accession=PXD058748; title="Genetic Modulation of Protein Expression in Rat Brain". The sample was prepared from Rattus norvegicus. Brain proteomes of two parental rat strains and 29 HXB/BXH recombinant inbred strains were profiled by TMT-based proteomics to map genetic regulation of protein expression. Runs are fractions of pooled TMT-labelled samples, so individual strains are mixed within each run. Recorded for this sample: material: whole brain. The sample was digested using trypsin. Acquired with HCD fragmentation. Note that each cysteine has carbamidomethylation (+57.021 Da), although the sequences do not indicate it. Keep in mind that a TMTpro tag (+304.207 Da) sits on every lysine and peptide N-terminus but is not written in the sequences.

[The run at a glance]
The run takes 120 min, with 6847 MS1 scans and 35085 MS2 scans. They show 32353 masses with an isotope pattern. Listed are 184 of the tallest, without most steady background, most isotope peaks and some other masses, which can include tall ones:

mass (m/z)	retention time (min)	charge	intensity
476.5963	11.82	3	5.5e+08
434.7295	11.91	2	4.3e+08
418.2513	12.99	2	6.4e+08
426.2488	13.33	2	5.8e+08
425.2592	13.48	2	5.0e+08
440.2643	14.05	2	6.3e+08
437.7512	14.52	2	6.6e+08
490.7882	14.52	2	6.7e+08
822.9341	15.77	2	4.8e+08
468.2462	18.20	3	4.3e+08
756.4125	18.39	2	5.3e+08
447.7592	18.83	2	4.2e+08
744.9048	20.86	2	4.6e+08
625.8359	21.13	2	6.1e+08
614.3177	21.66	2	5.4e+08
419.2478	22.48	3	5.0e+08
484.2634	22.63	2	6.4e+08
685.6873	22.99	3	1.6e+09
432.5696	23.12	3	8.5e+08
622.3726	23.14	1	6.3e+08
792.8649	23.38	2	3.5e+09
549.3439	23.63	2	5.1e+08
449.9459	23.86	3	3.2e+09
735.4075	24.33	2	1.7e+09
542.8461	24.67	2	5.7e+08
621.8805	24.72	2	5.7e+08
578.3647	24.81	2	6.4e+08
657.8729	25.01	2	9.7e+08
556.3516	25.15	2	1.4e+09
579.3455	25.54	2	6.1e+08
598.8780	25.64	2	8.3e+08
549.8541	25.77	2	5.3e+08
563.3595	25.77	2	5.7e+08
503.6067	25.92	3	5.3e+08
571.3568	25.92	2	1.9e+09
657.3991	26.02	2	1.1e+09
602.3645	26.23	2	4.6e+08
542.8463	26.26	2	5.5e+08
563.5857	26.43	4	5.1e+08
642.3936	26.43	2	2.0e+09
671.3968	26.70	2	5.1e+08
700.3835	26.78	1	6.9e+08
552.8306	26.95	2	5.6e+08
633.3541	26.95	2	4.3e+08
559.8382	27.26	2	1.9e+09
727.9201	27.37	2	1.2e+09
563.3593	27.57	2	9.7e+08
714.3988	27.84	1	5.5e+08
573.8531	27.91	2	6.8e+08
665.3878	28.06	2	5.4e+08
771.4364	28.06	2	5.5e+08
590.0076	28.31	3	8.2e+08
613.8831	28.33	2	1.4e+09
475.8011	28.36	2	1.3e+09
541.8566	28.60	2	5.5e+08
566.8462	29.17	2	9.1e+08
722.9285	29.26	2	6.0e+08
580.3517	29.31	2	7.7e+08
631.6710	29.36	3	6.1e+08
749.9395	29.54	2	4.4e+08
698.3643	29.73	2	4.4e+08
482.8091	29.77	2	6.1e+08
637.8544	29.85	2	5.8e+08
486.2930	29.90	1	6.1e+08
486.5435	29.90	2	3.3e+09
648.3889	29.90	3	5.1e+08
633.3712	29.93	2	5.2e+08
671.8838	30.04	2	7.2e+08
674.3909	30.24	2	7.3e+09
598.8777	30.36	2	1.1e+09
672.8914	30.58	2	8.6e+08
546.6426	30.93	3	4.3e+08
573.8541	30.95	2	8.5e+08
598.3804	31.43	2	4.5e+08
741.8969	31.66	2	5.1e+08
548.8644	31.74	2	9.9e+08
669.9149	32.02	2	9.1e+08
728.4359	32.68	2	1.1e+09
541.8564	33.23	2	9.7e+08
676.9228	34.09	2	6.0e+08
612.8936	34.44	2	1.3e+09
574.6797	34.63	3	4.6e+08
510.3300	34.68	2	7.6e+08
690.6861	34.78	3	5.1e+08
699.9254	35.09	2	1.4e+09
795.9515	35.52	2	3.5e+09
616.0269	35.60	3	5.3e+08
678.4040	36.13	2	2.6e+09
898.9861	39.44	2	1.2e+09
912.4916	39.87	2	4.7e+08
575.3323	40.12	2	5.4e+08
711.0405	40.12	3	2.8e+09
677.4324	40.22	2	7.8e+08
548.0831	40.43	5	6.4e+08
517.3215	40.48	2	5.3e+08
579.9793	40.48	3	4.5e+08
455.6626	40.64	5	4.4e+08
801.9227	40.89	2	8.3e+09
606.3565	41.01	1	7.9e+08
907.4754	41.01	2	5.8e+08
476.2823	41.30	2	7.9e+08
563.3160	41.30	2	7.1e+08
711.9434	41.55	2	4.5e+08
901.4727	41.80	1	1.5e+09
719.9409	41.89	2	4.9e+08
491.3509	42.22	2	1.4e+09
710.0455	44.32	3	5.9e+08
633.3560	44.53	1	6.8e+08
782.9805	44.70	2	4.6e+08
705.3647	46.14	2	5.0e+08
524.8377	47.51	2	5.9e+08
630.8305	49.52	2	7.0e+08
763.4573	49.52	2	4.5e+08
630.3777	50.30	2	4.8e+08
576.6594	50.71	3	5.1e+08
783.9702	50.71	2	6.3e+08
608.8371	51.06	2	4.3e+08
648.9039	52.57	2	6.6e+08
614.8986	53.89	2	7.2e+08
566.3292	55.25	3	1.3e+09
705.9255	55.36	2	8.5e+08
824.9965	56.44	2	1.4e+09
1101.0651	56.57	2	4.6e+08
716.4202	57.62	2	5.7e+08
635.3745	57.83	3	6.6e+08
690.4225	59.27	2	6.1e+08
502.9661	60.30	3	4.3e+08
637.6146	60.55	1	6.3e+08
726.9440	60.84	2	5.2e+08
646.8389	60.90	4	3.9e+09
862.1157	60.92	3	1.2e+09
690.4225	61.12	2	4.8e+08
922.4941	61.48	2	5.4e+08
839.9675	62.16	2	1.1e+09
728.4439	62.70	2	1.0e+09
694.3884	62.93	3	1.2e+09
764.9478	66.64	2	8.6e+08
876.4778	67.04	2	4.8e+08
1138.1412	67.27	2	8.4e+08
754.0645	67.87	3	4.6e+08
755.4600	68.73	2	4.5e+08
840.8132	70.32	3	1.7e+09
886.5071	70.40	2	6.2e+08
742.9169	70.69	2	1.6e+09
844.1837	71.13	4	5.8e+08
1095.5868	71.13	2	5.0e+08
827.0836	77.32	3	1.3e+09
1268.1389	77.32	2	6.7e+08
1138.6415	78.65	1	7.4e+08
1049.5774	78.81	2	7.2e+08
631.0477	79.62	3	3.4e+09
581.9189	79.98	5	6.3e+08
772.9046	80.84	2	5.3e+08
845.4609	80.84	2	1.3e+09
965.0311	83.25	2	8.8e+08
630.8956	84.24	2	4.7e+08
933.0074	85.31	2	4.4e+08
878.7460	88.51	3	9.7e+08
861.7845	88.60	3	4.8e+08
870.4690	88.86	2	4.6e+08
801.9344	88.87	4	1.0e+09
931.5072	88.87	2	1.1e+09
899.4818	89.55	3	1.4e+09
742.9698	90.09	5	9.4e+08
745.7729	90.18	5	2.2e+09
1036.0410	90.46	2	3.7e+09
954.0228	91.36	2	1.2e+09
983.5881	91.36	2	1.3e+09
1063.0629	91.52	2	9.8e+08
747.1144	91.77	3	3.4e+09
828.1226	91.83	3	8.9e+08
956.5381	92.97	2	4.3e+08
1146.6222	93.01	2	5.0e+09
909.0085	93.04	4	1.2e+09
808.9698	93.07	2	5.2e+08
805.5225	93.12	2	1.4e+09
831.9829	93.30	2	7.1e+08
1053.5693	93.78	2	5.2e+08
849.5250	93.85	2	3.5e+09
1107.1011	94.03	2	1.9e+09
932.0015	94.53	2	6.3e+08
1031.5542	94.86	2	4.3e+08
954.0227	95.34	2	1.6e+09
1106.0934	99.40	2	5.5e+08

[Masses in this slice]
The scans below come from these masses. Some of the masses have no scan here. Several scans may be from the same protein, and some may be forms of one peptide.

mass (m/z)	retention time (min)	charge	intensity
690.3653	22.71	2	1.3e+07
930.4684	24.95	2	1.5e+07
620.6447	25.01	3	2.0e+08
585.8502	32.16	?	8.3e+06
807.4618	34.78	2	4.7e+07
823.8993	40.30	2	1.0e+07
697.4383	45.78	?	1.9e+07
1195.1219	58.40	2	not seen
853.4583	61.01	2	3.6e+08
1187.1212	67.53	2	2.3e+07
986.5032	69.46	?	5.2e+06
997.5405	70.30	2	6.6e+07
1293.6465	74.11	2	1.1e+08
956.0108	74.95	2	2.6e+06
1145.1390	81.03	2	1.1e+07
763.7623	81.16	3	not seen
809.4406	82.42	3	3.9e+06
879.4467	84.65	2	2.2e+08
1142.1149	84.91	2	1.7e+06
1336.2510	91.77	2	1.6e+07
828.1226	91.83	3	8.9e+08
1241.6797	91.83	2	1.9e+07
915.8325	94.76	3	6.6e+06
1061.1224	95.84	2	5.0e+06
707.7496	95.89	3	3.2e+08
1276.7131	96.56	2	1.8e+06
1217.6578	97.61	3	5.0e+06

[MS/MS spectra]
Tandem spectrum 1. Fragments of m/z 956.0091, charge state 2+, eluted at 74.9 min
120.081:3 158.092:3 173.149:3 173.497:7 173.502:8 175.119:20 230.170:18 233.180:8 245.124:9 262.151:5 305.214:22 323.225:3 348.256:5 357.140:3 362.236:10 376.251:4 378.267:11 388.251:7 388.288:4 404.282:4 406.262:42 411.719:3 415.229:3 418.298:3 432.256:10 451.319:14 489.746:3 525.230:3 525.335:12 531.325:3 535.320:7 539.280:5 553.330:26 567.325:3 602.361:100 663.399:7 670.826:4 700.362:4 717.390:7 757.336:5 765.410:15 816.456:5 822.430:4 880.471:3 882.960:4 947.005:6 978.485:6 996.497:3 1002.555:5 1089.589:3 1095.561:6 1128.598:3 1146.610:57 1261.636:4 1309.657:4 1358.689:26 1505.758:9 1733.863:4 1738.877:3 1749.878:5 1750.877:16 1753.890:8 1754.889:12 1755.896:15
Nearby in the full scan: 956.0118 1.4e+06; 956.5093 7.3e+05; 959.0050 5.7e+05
Peptide: TFPDGSSVVDAVGISR (prob. 0.99)
Matched peaks: 120.081: imm(F), 158.092: y1-NH3, 175.119: y1, 245.124: y2-NH3, 262.151: y2, 305.214: intact tag, 357.140: internal PDGS, 378.267: a1, 406.262: b1, 415.229: y4-NH3, 432.256: y4, 525.335: a2, 531.325: y5, 535.320: b2-H2O, 553.330: b2, 602.361: y6, 700.362: y7-NH3, 717.390: y7, 765.410: b4, 816.456: y8, 822.430: b5, 947.005: parent-H2O(2+), 978.485: b7-H2O, 996.497: b7, 1002.555: y10, 1089.589: y11, 1095.561: b8, 1128.598: y12-H2O, 1146.610: y12, 1261.636: y13, 1309.657: b10, 1358.689: y14, 1505.758: y15

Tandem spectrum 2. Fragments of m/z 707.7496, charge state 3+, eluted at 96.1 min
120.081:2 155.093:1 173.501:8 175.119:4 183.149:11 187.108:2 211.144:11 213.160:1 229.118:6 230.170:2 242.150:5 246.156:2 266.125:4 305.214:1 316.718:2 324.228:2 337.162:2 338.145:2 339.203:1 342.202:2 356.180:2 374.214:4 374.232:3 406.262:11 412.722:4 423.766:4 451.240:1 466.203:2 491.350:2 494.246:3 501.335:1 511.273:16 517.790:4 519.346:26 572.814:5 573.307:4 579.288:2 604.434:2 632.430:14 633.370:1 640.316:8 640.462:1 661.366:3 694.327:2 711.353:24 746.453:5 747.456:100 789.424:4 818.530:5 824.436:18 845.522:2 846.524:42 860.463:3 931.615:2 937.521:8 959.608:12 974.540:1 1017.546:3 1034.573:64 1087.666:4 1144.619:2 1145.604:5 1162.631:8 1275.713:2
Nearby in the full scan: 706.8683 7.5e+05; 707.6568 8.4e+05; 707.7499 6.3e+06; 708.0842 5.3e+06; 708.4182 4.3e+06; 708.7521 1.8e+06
Peptide: TLIDVLQPLIAEHQAR (prob. 0.99)
Matched peaks: 175.119: y1, 183.149: internal PL-CO, 211.144: internal PL, 213.160: internal VL, 229.118: internal ID, 242.150: internal LQ, 246.156: y2, 266.125: internal HQ, 305.214: intact tag, 324.228: internal PLI, 337.162: internal HQA, 338.145: internal AEH, 339.203: internal LQP, 342.202: internal LID, 356.180: y6(2+), 374.214: y3, 406.262: b1, 412.722: y7(2+), 466.203: internal AEHQ, 491.350: a2, 494.246: y4-NH3, 501.335: b2-H2O, 511.273: y4, 517.790: y9(2+), 519.346: b2, 572.814: y10-H2O(2+), 573.307: y10-NH3(2+), 604.434: a3, 632.430: b3, 640.316: y5, 661.366: internal PLIAEH, 694.327: y6-NH3, 711.353: y6, 747.456: b4, 818.530: a5, 824.436: y7, 846.524: b5, 931.615: a6, 937.521: y8, 959.608: b6, 1017.546: y9-NH3, 1034.573: y9, 1087.666: b7, 1144.619: y10-H2O, 1145.604: y10-NH3, 1162.631: y10, 1275.713: y11

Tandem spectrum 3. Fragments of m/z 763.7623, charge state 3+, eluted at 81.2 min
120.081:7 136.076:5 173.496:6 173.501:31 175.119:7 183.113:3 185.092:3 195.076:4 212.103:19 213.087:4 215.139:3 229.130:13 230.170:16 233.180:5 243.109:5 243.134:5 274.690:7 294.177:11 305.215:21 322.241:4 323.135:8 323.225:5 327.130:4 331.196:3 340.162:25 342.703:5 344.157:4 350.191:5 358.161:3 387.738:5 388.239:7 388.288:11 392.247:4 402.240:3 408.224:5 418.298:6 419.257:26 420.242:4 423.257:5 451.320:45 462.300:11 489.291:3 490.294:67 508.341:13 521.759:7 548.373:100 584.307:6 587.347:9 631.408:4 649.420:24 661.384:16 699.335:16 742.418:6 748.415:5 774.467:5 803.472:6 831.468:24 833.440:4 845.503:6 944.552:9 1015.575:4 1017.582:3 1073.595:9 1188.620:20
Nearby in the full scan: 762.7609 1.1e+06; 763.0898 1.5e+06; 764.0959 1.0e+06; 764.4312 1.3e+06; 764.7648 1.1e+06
Peptide: NAPPFLEDPNQLTPK (prob. 0.99)
Matched peaks: 120.081: imm(F), 185.092: internal DP-CO, 212.103: internal PN, 213.087: internal DP, 215.139: internal LT, 243.109: internal NQ, 243.134: internal LE, 274.690: y2(2+), 305.215: intact tag, 327.130: internal DPN, 340.162: internal PNQ, 358.161: internal LED, 419.257: b1, 451.320: y1, 462.300: a2, 490.294: b2, 548.373: y2, 584.307: internal PPFLE, 587.347: b3, 631.408: y3-H2O, 649.420: y3, 699.335: internal PPFLED, 803.472: a5, 831.468: b5, 944.552: b6, 1073.595: b7, 1188.620: b8

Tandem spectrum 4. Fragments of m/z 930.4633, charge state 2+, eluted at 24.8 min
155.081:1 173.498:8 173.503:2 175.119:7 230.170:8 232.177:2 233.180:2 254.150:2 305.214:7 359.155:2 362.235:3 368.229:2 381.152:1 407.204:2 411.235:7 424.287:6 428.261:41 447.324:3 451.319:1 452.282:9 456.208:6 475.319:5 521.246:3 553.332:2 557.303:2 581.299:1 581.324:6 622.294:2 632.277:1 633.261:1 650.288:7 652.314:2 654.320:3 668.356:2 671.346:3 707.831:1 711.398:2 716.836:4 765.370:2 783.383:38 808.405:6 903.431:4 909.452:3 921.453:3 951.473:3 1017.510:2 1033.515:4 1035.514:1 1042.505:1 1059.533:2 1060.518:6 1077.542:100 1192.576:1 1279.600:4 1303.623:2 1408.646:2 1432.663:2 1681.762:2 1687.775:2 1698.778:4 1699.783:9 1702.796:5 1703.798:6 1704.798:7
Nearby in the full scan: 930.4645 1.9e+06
Peptide: FESDPATHNEPGVR (prob. 0.99)
Matched peaks: 155.081: internal PG, 175.119: y1, 254.150: internal PGV, 305.214: intact tag, 381.152: internal HNE, 407.204: internal PATH, 411.235: y4-NH3, 424.287: a1, 428.261: y4, 452.282: b1, 521.246: internal PATHN, 553.332: a2, 557.303: y5, 581.324: b2, 650.288: internal PATHNE, 652.314: b9(2+), 654.320: y6-NH3, 668.356: b3, 671.346: y6, 707.831: b10-H2O(2+), 716.836: b10(2+), 783.383: b4, 808.405: y7, 909.452: y8, 921.453: parent-H2O(2+), 951.473: b6, 1059.533: y10-H2O, 1060.518: y10-NH3, 1077.542: y10, 1192.576: y11, 1279.600: y12, 1303.623: b9, 1408.646: y13, 1432.663: b10

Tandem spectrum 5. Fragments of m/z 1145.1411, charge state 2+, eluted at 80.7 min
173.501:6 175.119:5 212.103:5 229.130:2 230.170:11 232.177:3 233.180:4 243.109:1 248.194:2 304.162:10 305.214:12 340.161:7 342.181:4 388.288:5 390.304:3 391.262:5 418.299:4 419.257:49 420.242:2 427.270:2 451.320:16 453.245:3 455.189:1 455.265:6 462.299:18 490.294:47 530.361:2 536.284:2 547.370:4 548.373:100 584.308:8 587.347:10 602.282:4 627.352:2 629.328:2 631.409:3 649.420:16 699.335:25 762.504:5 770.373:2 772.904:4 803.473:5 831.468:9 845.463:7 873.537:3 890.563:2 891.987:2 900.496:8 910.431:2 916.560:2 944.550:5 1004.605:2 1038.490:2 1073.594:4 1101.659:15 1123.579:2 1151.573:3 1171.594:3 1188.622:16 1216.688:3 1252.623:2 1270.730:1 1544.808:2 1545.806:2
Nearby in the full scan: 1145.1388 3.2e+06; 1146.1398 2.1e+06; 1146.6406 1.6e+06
Same neutral mass as scan 3, in a different charge state and at about the same time. Shared peaks include that scan's b3, b5, b6, b7, b8, y1, y2 and y3.
Peptide: NAPPFLEDPNQLTPK (prob. 0.99)
Matched peaks: 212.103: internal PN, 243.109: internal NQ, 305.214: intact tag, 340.161: internal PNQ, 342.181: internal PPF, 391.262: a1, 419.257: b1, 451.320: y1, 453.245: internal PNQL, 455.189: internal DPNQ, 455.265: internal PPFL, 462.299: a2, 490.294: b2, 530.361: y2-H2O, 548.373: y2, 584.308: internal PPFLE, 587.347: b3, 602.282: internal PFLED, 631.409: y3-H2O, 649.420: y3, 699.335: internal PPFLED, 762.504: y4, 803.473: a5, 831.468: b5, 873.537: y5-NH3, 890.563: y5, 891.987: y13-NH3(2+), 900.496: y13(2+), 916.560: a6, 944.550: b6, 1004.605: y6, 1073.594: b7, 1101.659: y7, 1171.594: b8-NH3, 1188.622: b8, 1216.688: y8

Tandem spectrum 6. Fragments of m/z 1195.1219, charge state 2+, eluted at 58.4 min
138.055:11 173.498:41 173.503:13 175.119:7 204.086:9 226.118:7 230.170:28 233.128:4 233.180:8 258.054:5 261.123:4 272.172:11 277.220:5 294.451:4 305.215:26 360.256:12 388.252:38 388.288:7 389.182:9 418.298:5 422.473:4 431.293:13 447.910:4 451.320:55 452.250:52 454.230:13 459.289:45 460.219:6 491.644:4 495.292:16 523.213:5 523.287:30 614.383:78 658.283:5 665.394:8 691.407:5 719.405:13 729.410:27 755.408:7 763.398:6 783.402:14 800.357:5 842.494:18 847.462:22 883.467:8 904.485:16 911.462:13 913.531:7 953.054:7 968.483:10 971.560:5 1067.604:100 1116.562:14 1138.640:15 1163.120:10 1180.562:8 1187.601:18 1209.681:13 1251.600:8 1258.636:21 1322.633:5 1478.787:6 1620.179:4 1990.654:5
Peptide: M[Oxidation]APYQGPDAAPGALDYK (prob. 0.99)
Matched peaks: 226.118: internal APG, 233.128: internal PY-CO, 261.123: internal PY, 305.215: intact tag, 389.182: internal PYQ, 451.320: y1, 452.250: b1, 454.230: internal PGALD, 459.289: b2-CH4SO, 460.219: internal APYQ, 495.292: a2, 523.287: b2, 614.383: y2, 658.283: internal PYQGPD, 719.405: b4-CH4SO, 729.410: y3, 755.408: a4, 783.402: b4, 842.494: y4, 847.462: b5-CH4SO, 883.467: a5, 904.485: b6-CH4SO, 911.462: b5, 913.531: y5, 968.483: b6, 1067.604: y7, 1116.562: b8-CH4SO, 1138.640: y8, 1163.120: parent-CH4SO(2+), 1180.562: b8, 1187.601: b9-CH4SO, 1209.681: y9, 1251.600: b9, 1258.636: b10-CH4SO, 1322.633: b10, 1478.787: y12

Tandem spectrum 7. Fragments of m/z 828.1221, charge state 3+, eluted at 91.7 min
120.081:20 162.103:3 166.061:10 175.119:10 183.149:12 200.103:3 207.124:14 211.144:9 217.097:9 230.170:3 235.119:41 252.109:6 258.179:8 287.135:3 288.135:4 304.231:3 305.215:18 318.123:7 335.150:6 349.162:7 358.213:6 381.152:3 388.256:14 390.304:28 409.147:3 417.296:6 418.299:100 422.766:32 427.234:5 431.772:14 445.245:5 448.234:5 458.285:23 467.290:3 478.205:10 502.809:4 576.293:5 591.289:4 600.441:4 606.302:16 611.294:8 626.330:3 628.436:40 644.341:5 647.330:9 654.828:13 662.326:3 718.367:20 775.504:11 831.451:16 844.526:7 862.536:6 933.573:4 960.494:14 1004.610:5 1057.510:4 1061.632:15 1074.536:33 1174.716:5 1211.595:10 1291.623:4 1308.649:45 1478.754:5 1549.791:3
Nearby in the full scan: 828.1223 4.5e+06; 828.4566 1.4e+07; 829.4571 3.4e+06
Peptide: IPIFSAAGLPHNEIAAQICR (prob. 0.99)
Matched peaks: 120.081: imm(F), 175.119: y1, 183.149: internal PI-CO, 200.103: internal AQ, 207.124: internal PH-CO, 211.144: internal PI, 235.119: internal PH, 252.109: internal HN, 287.135: internal SAAG, 305.215: intact tag, 318.123: y2-NH3, 335.150: y2, 349.162: internal PHN, 358.213: internal PIF, 381.152: internal HNE, 390.304: a1, 418.299: b1, 445.245: internal PIFS, 448.234: y3, 478.205: internal PHNE, 576.293: y4, 591.289: internal PHNEI, 600.441: a3, 606.302: y10(2+), 628.436: b3, 647.330: y5, 654.828: y11(2+), 662.326: internal PHNEIA, 718.367: y6, 775.504: b4, 831.451: y7, 844.526: b5-H2O, 862.536: b5, 933.573: b6, 960.494: y8, 1004.610: b7, 1057.510: y9-NH3, 1061.632: b8, 1074.536: y9, 1174.716: b9, 1211.595: y10, 1291.623: y11-NH3, 1308.649: y11, 1478.754: y13, 1549.791: y14

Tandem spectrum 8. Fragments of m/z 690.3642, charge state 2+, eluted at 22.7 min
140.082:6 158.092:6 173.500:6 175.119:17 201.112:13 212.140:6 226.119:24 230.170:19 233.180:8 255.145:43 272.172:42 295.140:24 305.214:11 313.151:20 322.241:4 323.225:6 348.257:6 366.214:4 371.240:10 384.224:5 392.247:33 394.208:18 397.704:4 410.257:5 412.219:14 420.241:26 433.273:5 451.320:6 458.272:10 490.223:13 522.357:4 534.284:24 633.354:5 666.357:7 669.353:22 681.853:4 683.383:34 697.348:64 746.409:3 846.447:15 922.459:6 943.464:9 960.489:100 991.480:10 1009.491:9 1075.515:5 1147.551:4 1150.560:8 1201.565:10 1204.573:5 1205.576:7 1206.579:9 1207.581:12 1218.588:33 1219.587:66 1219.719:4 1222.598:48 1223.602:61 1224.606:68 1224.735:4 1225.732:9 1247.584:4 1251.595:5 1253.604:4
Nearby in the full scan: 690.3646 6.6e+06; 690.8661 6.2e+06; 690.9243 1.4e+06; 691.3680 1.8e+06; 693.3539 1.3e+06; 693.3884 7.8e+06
Peptide: DNYPQSVPR (prob. 0.99)
Matched peaks: 158.092: y1-NH3, 175.119: y1, 226.119: internal PQ, 255.145: y2-NH3, 272.172: y2, 295.140: internal PQS-H2O, 305.214: intact tag, 313.151: internal PQS, 371.240: y3, 392.247: a1, 412.219: internal PQSV, 420.241: b1, 458.272: y4, 534.284: b2, 666.357: y6-NH3, 669.353: a3, 681.853: parent-NH3(2+), 683.383: y6, 697.348: b3, 846.447: y7, 922.459: b5, 943.464: y8-NH3, 960.489: y8, 991.480: b6-H2O, 1009.491: b6

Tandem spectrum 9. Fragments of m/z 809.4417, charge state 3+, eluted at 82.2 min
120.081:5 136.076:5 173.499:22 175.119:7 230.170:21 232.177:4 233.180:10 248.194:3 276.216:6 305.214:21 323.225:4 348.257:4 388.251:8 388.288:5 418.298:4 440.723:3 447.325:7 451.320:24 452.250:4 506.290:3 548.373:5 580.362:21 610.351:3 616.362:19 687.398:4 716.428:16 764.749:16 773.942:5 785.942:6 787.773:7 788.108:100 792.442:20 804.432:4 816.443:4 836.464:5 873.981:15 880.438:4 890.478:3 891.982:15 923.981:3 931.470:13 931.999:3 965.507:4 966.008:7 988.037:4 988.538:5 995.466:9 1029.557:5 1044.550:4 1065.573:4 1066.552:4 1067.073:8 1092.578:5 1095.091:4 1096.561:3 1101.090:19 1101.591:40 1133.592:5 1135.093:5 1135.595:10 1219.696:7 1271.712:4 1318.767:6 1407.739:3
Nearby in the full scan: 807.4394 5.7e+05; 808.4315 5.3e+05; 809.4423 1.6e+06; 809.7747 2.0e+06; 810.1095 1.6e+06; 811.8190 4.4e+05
Peptide: M[Oxidation]LDAEDIVGTLRPDEK (prob. 0.99)
Matched peaks: 305.214: intact tag, 451.320: y1, 452.250: b1, 580.362: y2, 610.351: y8(2+), 616.362: b3-CH4SO, 687.398: b4-CH4SO, 716.428: y10(2+), 773.942: y11(2+), 788.108: parent-CH4SO(3+), 792.442: y4, 816.443: b5-CH4SO, 873.981: y13(2+), 880.438: b5, 923.981: b14(2+), 931.470: b6-CH4SO, 988.037: y15(2+), 988.538: y15(2+) 13C, 995.466: b6, 1044.550: b7-CH4SO, 1219.696: y8, 1318.767: y9

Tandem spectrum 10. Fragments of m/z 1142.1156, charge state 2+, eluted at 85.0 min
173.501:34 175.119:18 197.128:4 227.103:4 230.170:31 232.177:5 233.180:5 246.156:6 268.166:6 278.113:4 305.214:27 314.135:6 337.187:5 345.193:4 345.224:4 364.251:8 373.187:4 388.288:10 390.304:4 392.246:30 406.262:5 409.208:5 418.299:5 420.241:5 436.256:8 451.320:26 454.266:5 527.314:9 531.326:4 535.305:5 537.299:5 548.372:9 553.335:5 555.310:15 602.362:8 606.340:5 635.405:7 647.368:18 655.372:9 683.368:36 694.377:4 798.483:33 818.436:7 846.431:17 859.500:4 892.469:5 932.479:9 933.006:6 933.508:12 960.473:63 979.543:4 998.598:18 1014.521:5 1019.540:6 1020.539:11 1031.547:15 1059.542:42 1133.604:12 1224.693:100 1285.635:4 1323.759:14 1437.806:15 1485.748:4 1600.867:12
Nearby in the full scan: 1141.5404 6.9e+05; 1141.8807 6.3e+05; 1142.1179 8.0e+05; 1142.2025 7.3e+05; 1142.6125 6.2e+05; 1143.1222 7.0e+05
Peptide: SYQYNVPESLPVASVVAR (prob. 0.99)
Matched peaks: 175.119: y1, 197.128: internal VP, 227.103: internal PE, 246.156: y2, 268.166: internal PVA, 278.113: internal YN, 305.214: intact tag, 314.135: internal PES, 345.224: y3, 364.251: a1, 392.246: b1, 454.266: internal PVASV, 527.314: a2, 531.326: y5, 537.299: b2-H2O, 553.335: internal PVASVV, 555.310: b2, 602.362: y6, 655.372: a3, 683.368: b3, 798.483: y8, 818.436: a4, 846.431: b4, 932.479: a5, 960.473: b5, 998.598: y10, 1031.547: a6, 1059.542: b6, 1133.604: parent-NH3(2+), 1224.693: y12, 1285.635: b8, 1323.759: y13, 1437.806: y14, 1485.748: b10, 1600.867: y15

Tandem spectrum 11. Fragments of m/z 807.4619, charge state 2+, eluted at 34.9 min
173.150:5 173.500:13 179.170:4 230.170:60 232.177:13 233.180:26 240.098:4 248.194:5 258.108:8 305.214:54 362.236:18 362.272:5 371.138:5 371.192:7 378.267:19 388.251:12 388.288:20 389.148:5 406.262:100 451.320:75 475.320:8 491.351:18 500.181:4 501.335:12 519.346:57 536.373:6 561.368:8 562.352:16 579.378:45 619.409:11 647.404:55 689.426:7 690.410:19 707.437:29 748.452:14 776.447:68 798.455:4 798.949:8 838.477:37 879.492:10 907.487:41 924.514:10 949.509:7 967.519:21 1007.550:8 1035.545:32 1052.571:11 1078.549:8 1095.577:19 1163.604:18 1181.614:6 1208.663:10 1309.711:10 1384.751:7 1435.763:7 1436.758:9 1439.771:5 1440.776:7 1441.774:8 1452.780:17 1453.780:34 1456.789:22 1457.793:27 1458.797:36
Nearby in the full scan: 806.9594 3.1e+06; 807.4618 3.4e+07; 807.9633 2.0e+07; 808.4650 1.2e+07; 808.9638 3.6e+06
Peptide: TIQEMQQK (prob. 0.99)
Matched peaks: 240.098: internal QE-H2O, 258.108: internal QE, 305.214: intact tag, 371.138: internal QEM-H2O, 371.192: internal IQE, 378.267: a1, 389.148: internal QEM, 406.262: b1, 451.320: y1, 491.351: a2, 501.335: b2-H2O, 519.346: b2, 561.368: y2-H2O, 562.352: y2-NH3, 579.378: y2, 619.409: a3, 647.404: b3, 689.426: y3-H2O, 690.410: y3-NH3, 707.437: y3, 748.452: a4, 776.447: b4, 798.455: parent-H2O(2+), 798.949: parent-NH3(2+), 838.477: y4, 879.492: a5, 907.487: b5, 949.509: y5-H2O, 967.519: y5, 1007.550: a6, 1035.545: b6, 1078.549: y6-NH3, 1095.577: y6, 1163.604: b7, 1208.663: y7

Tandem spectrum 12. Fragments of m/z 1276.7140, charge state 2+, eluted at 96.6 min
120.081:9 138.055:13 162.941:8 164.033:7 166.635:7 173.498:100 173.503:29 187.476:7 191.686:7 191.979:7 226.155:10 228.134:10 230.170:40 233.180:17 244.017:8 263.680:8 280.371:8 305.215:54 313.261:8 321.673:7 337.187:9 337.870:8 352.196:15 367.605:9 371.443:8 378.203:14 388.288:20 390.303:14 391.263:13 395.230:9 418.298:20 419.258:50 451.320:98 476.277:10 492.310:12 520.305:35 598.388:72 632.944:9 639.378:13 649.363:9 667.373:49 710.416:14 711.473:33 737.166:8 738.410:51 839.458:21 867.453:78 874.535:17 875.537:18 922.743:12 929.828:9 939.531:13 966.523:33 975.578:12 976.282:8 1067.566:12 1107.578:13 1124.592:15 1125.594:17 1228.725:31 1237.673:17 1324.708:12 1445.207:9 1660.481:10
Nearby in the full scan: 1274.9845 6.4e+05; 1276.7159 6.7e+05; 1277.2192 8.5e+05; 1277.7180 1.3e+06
Peptide: NTFAEVTGLSPGVTYLFK (prob. 0.99)
Matched peaks: 120.081: imm(F), 305.215: intact tag, 378.203: internal TYL, 391.263: a1, 419.258: b1, 451.320: y1, 492.310: a2, 520.305: b2, 598.388: y2, 639.378: a3, 649.363: b3-H2O, 667.373: b3, 710.416: a4, 711.473: y3, 738.410: b4, 839.458: a5, 867.453: b5, 874.535: y4, 875.537: y4 13C, 966.523: b6, 975.578: y5, 1067.566: b7, 1124.592: b8, 1125.594: b8 13C, 1228.725: y8, 1237.673: b9, 1324.708: b10

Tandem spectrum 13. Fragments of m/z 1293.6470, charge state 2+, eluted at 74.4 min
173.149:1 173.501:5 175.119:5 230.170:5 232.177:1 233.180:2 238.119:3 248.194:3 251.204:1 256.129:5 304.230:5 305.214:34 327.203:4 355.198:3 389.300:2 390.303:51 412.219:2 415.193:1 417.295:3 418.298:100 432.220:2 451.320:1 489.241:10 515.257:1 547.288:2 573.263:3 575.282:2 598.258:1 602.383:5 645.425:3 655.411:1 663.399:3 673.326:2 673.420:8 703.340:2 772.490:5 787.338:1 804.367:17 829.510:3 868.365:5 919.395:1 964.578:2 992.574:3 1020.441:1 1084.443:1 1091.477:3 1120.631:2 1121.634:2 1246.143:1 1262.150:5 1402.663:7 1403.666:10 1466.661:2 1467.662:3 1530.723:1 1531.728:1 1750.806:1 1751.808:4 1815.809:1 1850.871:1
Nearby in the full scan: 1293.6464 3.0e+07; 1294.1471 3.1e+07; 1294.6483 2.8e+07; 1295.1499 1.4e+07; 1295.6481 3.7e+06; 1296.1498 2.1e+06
Peptide: IPSAVGYQPTLATDM[Oxidation]GTMQER (prob. 0.55); else IPSAVGYQPTLATDMGTM[Oxidation]QER (prob. 0.45)
The peaks do not settle the modification site.
Matched peaks under the best match: 175.119: y1, 238.119: internal PSA-H2O, 256.129: internal PSA, 305.214: intact tag, 355.198: internal PSAV, 390.303: a1, 412.219: internal PSAVG, 415.193: y3-NH3, 418.298: b1, 432.220: y3, 575.282: internal PSAVGY, 602.383: b3, 645.425: a4, 655.411: b4-H2O, 673.420: b4, 772.490: b5, 804.367: y7-CH4SO, 829.510: b6, 868.365: y7, 919.395: y8-CH4SO, 964.578: a7, 992.574: b7, 1020.441: y9-CH4SO, 1084.443: y9, 1091.477: y10-CH4SO, 1120.631: b8, 1121.634: b8 13C, 1402.663: y13-CH4SO, 1403.666: y13-CH4SO 13C, 1466.661: y13, 1467.662: y13 13C, 1530.723: y14-CH4SO, 1531.728: y14-CH4SO 13C, 1750.806: y16-CH4SO

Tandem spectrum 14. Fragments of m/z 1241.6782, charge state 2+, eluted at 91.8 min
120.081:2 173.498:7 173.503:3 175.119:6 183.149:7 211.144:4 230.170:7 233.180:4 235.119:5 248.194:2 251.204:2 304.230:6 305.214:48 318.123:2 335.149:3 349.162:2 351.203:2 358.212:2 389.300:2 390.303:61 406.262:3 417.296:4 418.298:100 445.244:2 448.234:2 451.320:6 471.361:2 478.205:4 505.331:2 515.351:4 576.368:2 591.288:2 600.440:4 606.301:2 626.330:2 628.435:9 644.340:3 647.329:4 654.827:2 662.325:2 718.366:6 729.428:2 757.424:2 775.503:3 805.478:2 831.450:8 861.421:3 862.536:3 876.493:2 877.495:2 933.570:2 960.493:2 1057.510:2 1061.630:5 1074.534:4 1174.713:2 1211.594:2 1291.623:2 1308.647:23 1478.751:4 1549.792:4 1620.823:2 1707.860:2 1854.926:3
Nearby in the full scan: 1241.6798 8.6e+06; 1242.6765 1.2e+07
Same neutral mass as scan 7, in a different charge state and at about the same time. Shared peaks include scan 7's y8, y9, y10, y10(2+), y11, y11(2+), y13 and y14.
Peptide: IPIFSAAGLPHNEIAAQICR (prob. 0.99)
Matched peaks: 120.081: imm(F), 175.119: y1, 183.149: internal PI-CO, 211.144: internal PI, 235.119: internal PH, 305.214: intact tag, 318.123: y2-NH3, 335.149: y2, 349.162: internal PHN, 358.212: internal PIF, 390.303: a1, 418.298: b1, 445.244: internal PIFS, 448.234: y3, 478.205: internal PHNE, 515.351: b2, 591.288: internal PHNEI, 600.440: a3, 606.301: y10(2+), 628.435: b3, 647.329: y5, 654.827: y11(2+), 662.325: internal PHNEIA, 718.366: y6, 775.503: b4, 831.450: y7, 862.536: b5, 933.570: b6, 960.493: y8, 1057.510: y9-NH3, 1061.630: b8, 1074.534: y9, 1174.713: b9, 1211.594: y10, 1291.623: y11-NH3, 1308.647: y11, 1478.751: y13, 1549.792: y14, 1620.823: y15, 1707.860: y16, 1854.926: y17

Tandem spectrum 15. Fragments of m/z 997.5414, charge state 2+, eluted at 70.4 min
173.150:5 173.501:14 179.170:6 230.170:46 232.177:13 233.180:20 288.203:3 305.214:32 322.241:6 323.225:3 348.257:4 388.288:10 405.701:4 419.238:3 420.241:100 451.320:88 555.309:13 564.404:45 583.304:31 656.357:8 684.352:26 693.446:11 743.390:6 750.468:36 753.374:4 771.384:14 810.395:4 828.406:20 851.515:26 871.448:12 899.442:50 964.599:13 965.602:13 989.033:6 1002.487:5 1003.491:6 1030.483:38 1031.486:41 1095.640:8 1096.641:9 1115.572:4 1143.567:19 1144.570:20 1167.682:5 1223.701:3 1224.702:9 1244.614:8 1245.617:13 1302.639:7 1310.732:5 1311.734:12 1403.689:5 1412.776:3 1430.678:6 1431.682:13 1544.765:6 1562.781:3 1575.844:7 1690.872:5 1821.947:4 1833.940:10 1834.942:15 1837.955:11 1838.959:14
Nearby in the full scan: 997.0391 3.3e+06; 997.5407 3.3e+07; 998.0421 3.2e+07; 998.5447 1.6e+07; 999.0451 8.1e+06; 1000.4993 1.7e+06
Peptide: DYTSGAMLTGELK (prob. 0.99)
Matched peaks: 305.214: intact tag, 420.241: b1, 451.320: y1, 555.309: a2, 564.404: y2, 583.304: b2, 656.357: a3, 684.352: b3, 693.446: y3, 743.390: a4, 750.468: y4, 753.374: b4-H2O, 771.384: b4, 810.395: b5-H2O, 828.406: b5, 851.515: y5, 871.448: a6, 899.442: b6, 964.599: y6, 965.602: y6 13C, 989.033: parent-NH3(2+), 1002.487: a7, 1003.491: a7 13C, 1030.483: b7, 1031.486: b7 13C, 1095.640: y7, 1096.641: y7 13C, 1115.572: a8, 1143.567: b8, 1144.570: b8 13C, 1223.701: y9, 1244.614: b9, 1310.732: y10, 1430.678: b11

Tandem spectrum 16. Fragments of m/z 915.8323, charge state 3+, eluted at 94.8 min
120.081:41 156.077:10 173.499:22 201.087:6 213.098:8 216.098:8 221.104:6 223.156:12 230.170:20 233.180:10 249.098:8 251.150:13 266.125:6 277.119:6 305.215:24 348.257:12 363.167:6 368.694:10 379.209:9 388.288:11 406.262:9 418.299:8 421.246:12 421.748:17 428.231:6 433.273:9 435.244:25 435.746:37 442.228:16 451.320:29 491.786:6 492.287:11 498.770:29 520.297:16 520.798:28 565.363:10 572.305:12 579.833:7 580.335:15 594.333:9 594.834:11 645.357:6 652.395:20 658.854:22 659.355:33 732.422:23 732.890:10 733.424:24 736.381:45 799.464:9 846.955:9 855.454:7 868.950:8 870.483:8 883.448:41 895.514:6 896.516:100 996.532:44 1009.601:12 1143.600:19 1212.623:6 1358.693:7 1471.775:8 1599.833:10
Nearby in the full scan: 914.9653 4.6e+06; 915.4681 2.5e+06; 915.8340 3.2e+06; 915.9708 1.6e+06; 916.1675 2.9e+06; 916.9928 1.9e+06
Peptide: TSQDFLFSQLQHLPFSNK (prob. 0.99)
Matched peaks: 120.081: imm(F), 216.098: internal SQ, 223.156: internal HL-CO, 251.150: internal HL, 266.125: internal QH, 305.215: intact tag, 363.167: internal FSQ, 379.209: internal LQH, 406.262: b1, 451.320: y1, 565.363: y2, 652.395: y3, 736.381: b4, 799.464: y4, 855.454: a5, 868.950: b12(2+), 883.448: b5, 896.516: y5, 996.532: b6, 1009.601: y6, 1143.600: b7, 1212.623: b8-H2O, 1358.693: b9, 1471.775: b10, 1599.833: b11

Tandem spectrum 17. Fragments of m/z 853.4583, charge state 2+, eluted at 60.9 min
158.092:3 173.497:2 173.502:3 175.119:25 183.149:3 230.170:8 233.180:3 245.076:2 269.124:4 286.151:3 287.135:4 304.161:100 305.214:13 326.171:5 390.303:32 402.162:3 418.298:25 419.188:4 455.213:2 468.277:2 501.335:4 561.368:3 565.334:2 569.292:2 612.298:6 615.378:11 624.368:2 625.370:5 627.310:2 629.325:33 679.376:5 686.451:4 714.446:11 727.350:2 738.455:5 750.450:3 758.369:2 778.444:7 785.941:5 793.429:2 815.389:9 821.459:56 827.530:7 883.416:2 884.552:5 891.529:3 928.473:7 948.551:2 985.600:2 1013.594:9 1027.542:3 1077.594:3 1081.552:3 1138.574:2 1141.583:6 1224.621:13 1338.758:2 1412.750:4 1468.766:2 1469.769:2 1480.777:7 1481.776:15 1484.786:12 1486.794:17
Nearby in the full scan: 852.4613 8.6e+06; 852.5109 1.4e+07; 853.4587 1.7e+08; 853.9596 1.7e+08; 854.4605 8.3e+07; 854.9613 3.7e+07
Peptide: IM[Oxidation]NVIGEPIDER (prob. 0.99)
Matched peaks: 158.092: y1-NH3, 175.119: y1, 245.076: internal DE, 286.151: y2-H2O, 287.135: y2-NH3, 304.161: y2, 305.214: intact tag, 326.171: internal PID, 390.303: a1, 402.162: y3-NH3, 418.298: b1, 419.188: y3, 455.213: internal EPID, 501.335: b2-CH4SO, 565.334: b2, 612.298: y5-NH3, 615.378: b3-CH4SO, 629.325: y5, 679.376: b3, 714.446: b4-CH4SO, 750.450: a4, 758.369: y6, 778.444: b4, 815.389: y7, 821.459: parent-CH4SO(2+), 827.530: b5-CH4SO, 884.552: b6-CH4SO, 891.529: b5, 928.473: y8, 948.551: b6, 1013.594: b7-CH4SO, 1027.542: y9, 1077.594: b7, 1141.583: y10, 1224.621: y11-CH4SO, 1338.758: b10-CH4SO

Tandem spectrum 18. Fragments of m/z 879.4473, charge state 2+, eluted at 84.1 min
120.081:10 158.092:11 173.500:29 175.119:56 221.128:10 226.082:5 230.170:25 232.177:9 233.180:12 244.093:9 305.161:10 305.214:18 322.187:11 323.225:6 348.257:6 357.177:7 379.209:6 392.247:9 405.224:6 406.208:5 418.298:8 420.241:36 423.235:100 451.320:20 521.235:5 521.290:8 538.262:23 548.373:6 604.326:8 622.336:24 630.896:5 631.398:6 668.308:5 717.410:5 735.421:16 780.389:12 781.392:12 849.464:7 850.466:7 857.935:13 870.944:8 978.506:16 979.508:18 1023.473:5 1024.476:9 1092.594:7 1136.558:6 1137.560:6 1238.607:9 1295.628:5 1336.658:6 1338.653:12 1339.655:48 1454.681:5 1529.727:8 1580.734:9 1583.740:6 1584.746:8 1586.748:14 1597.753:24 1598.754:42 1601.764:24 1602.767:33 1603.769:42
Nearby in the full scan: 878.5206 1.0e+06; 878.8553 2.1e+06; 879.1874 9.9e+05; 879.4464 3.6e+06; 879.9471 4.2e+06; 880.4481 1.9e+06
Peptide: DTTINEIEDTFR (prob. 0.99)
Matched peaks: 120.081: imm(F), 158.092: y1-NH3, 175.119: y1, 226.082: internal NE-H2O, 244.093: internal NE, 305.161: y2-NH3, 305.214: intact tag, 322.187: y2, 357.177: internal INE, 392.247: a1, 405.224: y3-H2O, 406.208: y3-NH3, 420.241: b1, 423.235: y3, 521.235: y4-NH3, 521.290: b2, 538.262: y4, 604.326: b3-H2O, 622.336: b3, 717.410: b4-H2O, 735.421: b4, 780.389: y6, 781.392: y6 13C, 849.464: b5, 978.506: b6, 979.508: b6 13C, 1023.473: y8, 1136.558: y9, 1137.560: y9 13C, 1338.653: y11

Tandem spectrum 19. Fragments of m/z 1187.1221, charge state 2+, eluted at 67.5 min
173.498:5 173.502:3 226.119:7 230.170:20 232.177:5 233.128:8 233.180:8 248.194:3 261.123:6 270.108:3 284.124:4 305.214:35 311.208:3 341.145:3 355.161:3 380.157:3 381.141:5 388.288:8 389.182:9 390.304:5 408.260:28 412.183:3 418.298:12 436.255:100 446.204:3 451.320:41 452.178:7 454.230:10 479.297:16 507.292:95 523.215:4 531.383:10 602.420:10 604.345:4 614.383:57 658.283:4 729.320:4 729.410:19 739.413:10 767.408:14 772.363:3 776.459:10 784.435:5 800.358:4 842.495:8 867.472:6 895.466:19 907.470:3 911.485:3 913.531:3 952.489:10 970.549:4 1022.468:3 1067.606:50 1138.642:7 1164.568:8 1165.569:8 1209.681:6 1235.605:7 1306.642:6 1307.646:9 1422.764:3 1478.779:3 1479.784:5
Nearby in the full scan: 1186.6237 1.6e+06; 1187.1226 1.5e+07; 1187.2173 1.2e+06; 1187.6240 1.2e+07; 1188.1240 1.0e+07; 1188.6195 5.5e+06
Against scan 6, this peptide measures about 16.00 Da lighter. The peaks in common include scan 6's y2, y3, y4, y5, y7, y8, y9 and y12. Shifted by that mass: that scan's b1 to 436.255, b2 to 507.292, b4 to 767.408, b5 to 895.466, b6 to 952.489.
Peptide: MAPYQGPDAAPGALDYK (prob. 0.99)
Matched peaks: 226.119: internal APG, 233.128: internal PY-CO, 261.123: internal PY, 270.108: internal GPD, 284.124: internal PDA, 305.214: intact tag, 341.145: internal GPDA, 355.161: internal PDAA, 389.182: internal PYQ, 408.260: a1, 436.255: b1, 446.204: internal PYQG, 451.320: y1, 454.230: internal PGALD, 479.297: a2, 507.292: b2, 604.345: b3, 614.383: y2, 658.283: internal PYQGPD, 729.410: y3, 739.413: a4, 767.408: b4, 842.495: y4, 867.472: a5, 895.466: b5, 913.531: y5, 952.489: b6, 970.549: y6, 1067.606: y7, 1138.642: y8, 1164.568: b8, 1165.569: b8 13C, 1209.681: y9, 1235.605: b9, 1306.642: b10, 1307.646: b10 13C, 1478.779: y12, 1479.784: y12 13C

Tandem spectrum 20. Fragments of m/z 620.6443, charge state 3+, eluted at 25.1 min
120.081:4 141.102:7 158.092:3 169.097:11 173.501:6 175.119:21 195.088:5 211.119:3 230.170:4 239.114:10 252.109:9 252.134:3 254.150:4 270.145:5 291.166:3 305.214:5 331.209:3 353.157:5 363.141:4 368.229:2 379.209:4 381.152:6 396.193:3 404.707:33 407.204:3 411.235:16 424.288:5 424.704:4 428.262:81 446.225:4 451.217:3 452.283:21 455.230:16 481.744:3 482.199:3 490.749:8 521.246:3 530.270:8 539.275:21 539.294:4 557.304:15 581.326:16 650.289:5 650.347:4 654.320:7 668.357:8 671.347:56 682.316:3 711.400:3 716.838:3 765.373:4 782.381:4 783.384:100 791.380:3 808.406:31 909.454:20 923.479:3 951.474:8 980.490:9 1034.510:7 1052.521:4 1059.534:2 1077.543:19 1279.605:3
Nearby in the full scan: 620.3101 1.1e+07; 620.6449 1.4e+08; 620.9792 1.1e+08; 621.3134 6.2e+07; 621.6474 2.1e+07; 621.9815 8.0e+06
The same neutral mass as scan 4, in a different charge state and at about the same time. Recurring here: scan 4's y1, y4, y5, y6, y7, y8, y10 and y12.
Peptide: FESDPATHNEPGVR (prob. 0.99)
Matched peaks: 120.081: imm(F), 141.102: internal PA-CO, 158.092: y1-NH3, 169.097: internal PA, 175.119: y1, 211.119: internal TH-CO, 239.114: internal TH, 252.109: internal HN, 252.134: internal PAT-H2O, 254.150: internal PGV, 270.145: internal PAT, 305.214: intact tag, 331.209: y3, 353.157: internal THN, 363.141: internal HNE-H2O, 381.152: internal HNE, 396.193: y7-NH3(2+), 404.707: y7(2+), 407.204: internal PATH, 411.235: y4-NH3, 424.288: a1, 428.262: y4, 446.225: y8-H2O(2+), 452.283: b1, 455.230: y8(2+), 481.744: y9-H2O(2+), 482.199: internal THNE, 490.749: y9(2+), 521.246: internal PATHN, 530.270: y10-H2O(2+), 539.275: y10(2+), 539.294: y5-H2O, 557.304: y5, 581.326: b2, 650.289: internal PATHNE, 650.347: b3-H2O, 654.320: y6-NH3, 668.357: b3, 671.347: y6, 716.838: b10(2+), 783.384: b4, 791.380: y7-NH3, 808.406: y7, 909.454: y8, 923.479: a6, 951.474: b6, 980.490: y9, 1034.510: b7-H2O, 1052.521: b7, 1059.534: y10-H2O, 1077.543: y10, 1279.605: y12

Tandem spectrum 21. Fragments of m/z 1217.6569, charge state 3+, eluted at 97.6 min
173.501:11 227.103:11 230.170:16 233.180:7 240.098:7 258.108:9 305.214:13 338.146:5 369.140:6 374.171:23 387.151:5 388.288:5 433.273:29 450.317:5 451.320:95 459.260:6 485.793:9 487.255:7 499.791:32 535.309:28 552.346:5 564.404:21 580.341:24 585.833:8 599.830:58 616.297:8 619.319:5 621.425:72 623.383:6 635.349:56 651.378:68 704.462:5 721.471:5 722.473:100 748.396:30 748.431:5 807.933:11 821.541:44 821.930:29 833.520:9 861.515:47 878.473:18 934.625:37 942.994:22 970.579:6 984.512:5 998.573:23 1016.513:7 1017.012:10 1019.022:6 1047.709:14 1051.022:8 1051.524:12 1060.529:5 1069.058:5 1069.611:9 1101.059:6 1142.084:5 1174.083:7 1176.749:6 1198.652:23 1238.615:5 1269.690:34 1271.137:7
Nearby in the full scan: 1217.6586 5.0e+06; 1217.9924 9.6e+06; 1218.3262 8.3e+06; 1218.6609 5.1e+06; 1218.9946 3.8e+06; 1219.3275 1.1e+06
Peptide: QFAPIHAEAPEFIEM[Oxidation]SVEQEILVTGIK (prob. 0.99)
Matched peaks: 227.103: internal PE, 240.098: internal EQ-H2O, 258.108: internal EQ, 305.214: intact tag, 338.146: internal HAE, 369.140: internal EQE-H2O, 374.171: internal PEF, 387.151: internal EQE, 433.273: b1, 451.320: y1, 487.255: internal PEFI, 499.791: b6(2+), 535.309: b7(2+), 552.346: a2, 564.404: y2, 580.341: b2, 599.830: b8(2+), 616.297: internal PEFIE, 619.319: internal PIHAEA, 621.425: y3, 623.383: a3, 635.349: b9(2+), 651.378: b3, 704.462: y4-H2O, 722.473: y4, 748.396: b11(2+), 748.431: b4, 821.541: y5, 821.930: b12(2+), 833.520: a5, 861.515: b5, 878.473: b13(2+), 934.625: y6, 942.994: b14(2+), 970.579: a6, 998.573: b6, 1016.513: b15(2+), 1017.012: b15(2+) 13C, 1047.709: y7, 1051.022: b16-H2O(2+), 1051.524: b16-NH3(2+), 1069.611: b7, 1101.059: b17-NH3(2+), 1174.083: b18(2+), 1176.749: y8, 1198.652: b8, 1269.690: b9

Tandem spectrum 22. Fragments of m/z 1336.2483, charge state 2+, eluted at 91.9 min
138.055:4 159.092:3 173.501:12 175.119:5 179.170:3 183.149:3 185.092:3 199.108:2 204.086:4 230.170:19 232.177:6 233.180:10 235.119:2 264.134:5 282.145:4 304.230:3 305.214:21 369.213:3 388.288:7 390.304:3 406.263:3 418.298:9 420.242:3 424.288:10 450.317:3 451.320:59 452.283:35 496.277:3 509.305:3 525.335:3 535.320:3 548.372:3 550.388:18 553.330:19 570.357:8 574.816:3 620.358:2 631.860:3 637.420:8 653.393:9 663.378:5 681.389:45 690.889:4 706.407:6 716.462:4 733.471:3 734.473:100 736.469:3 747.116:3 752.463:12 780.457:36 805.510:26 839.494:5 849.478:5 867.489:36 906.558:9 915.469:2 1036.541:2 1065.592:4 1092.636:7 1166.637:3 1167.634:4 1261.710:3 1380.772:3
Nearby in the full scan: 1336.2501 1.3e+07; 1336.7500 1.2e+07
Peptide: FTQVSPTTLTAQWTAPSVK (prob. 0.99)
Matched peaks: 159.092: imm(W), 185.092: internal SP, 199.108: internal PT, 305.214: intact tag, 424.288: a1, 451.320: y1, 452.283: b1, 525.335: a2, 535.320: b2-H2O, 550.388: y2, 553.330: b2, 637.420: y3, 653.393: a3, 663.378: b3-H2O, 681.389: b3, 716.462: y4-H2O, 734.473: y4, 752.463: a4, 780.457: b4, 805.510: y5, 839.494: a5, 849.478: b5-H2O, 867.489: b5, 906.558: y6, 1065.592: b7, 1092.636: y7, 1166.637: b8, 1167.634: b8 13C, 1261.710: b9-H2O, 1380.772: b10

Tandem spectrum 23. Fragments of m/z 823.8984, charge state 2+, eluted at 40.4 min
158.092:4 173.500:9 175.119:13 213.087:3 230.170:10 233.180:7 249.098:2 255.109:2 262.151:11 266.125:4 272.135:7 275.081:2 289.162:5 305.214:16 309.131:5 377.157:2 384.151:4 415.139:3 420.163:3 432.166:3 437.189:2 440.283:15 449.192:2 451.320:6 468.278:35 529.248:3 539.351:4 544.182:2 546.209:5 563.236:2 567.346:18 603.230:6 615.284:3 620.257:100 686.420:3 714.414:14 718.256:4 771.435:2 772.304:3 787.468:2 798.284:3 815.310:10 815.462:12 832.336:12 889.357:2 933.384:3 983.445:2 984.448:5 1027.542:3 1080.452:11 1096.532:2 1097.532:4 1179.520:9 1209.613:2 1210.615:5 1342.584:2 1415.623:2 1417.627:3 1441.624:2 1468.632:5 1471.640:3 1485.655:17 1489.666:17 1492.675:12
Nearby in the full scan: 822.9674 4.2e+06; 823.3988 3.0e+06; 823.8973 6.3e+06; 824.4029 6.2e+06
Peptide: YVFTPDGNCNR (prob. 0.99)
Matched peaks: 158.092: y1-NH3, 175.119: y1, 213.087: internal PD, 272.135: y2-NH3, 275.081: internal NC, 289.162: y2, 305.214: intact tag, 384.151: internal PDGN, 432.166: y3-NH3, 440.283: a1, 449.192: y3, 468.278: b1, 539.351: a2, 544.182: internal PDGNC, 546.209: y4-NH3, 563.236: y4, 567.346: b2, 603.230: y5-NH3, 620.257: y5, 686.420: a3, 714.414: b3, 718.256: y6-NH3, 787.468: a4, 815.310: y7-NH3, 815.462: b4, 832.336: y7, 933.384: y8, 1027.542: b6, 1080.452: y9, 1179.520: y10

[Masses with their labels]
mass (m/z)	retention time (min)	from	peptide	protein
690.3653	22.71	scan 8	DNYPQSVPR	Myo1c
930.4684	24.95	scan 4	FESDPATHNEPGVR	Septin11
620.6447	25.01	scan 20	FESDPATHNEPGVR	Septin11
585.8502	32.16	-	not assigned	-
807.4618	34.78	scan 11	TIQEMQQK	Actn4
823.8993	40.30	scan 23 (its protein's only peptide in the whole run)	YVFTPDGNCNR	Wdr45 (rests on one peptide)
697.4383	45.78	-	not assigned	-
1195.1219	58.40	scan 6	M[Oxidation]APYQGPDAAPGALDYK	Actn4
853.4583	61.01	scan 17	IM[Oxidation]NVIGEPIDER	Atp5f1b
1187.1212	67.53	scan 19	MAPYQGPDAAPGALDYK	Actn4
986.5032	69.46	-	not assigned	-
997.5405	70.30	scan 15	DYTSGAMLTGELK	Wars1
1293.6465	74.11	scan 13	IPSAVGYQPTLATDM[Oxidation]GTMQER (site uncertain)	Atp5f1b
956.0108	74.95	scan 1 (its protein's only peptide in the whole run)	TFPDGSSVVDAVGISR	Lonrf2 (rests on one peptide)
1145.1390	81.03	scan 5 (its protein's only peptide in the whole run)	NAPPFLEDPNQLTPK	Timm17b (rests on one peptide)
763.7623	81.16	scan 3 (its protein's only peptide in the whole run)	NAPPFLEDPNQLTPK	Timm17b (rests on one peptide)
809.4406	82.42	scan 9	M[Oxidation]LDAEDIVGTLRPDEK	a variant or close relative of Actn4
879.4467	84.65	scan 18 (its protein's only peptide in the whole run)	DTTINEIEDTFR	Atp6v1f (rests on one peptide)
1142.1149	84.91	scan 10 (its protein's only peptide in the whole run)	SYQYNVPESLPVASVVAR	Cdh7 (rests on one peptide)
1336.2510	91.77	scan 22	FTQVSPTTLTAQWTAPSVK	Fn1
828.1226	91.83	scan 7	IPIFSAAGLPHNEIAAQICR	Atp6v1b2
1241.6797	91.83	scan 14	IPIFSAAGLPHNEIAAQICR	Atp6v1b2
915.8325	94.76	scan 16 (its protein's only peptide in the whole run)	TSQDFLFSQLQHLPFSNK	Nup205 (rests on one peptide)
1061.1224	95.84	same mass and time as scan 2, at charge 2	TLIDVLQPLIAEHQAR	Wars1
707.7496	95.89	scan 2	TLIDVLQPLIAEHQAR	Wars1
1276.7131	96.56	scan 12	NTFAEVTGLSPGVTYLFK	Fn1
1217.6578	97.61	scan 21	QFAPIHAEAPEFIEM[Oxidation]SVEQEILVTGIK	Atp5f1b

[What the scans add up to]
- Scans 2 and 15: 2 peptides of Tryptophan--tRNA ligase, cytoplasmic (Wars1, Q6P7B0). These scans cover residues 423-435 and 437-452 of its 481 residues.
- Scans 6, 9, 11 and 19: 3 peptides of Alpha-actinin-4 (Actn4, Q9QXQ0) or of its close relatives.
- Scans 12 and 22: 2 peptides of Fibronectin (Fn1, P04937). These scans cover residues 958-975 and 1820-1838 of its 2477 residues.
- Scans 13, 17 and 21: 3 peptides of ATP synthase F(1) complex catalytic subunit beta, mitochondrial (Atp5f1b, P10719). These scans cover residues 144-155, 162-188 and 325-345 of its 529 residues.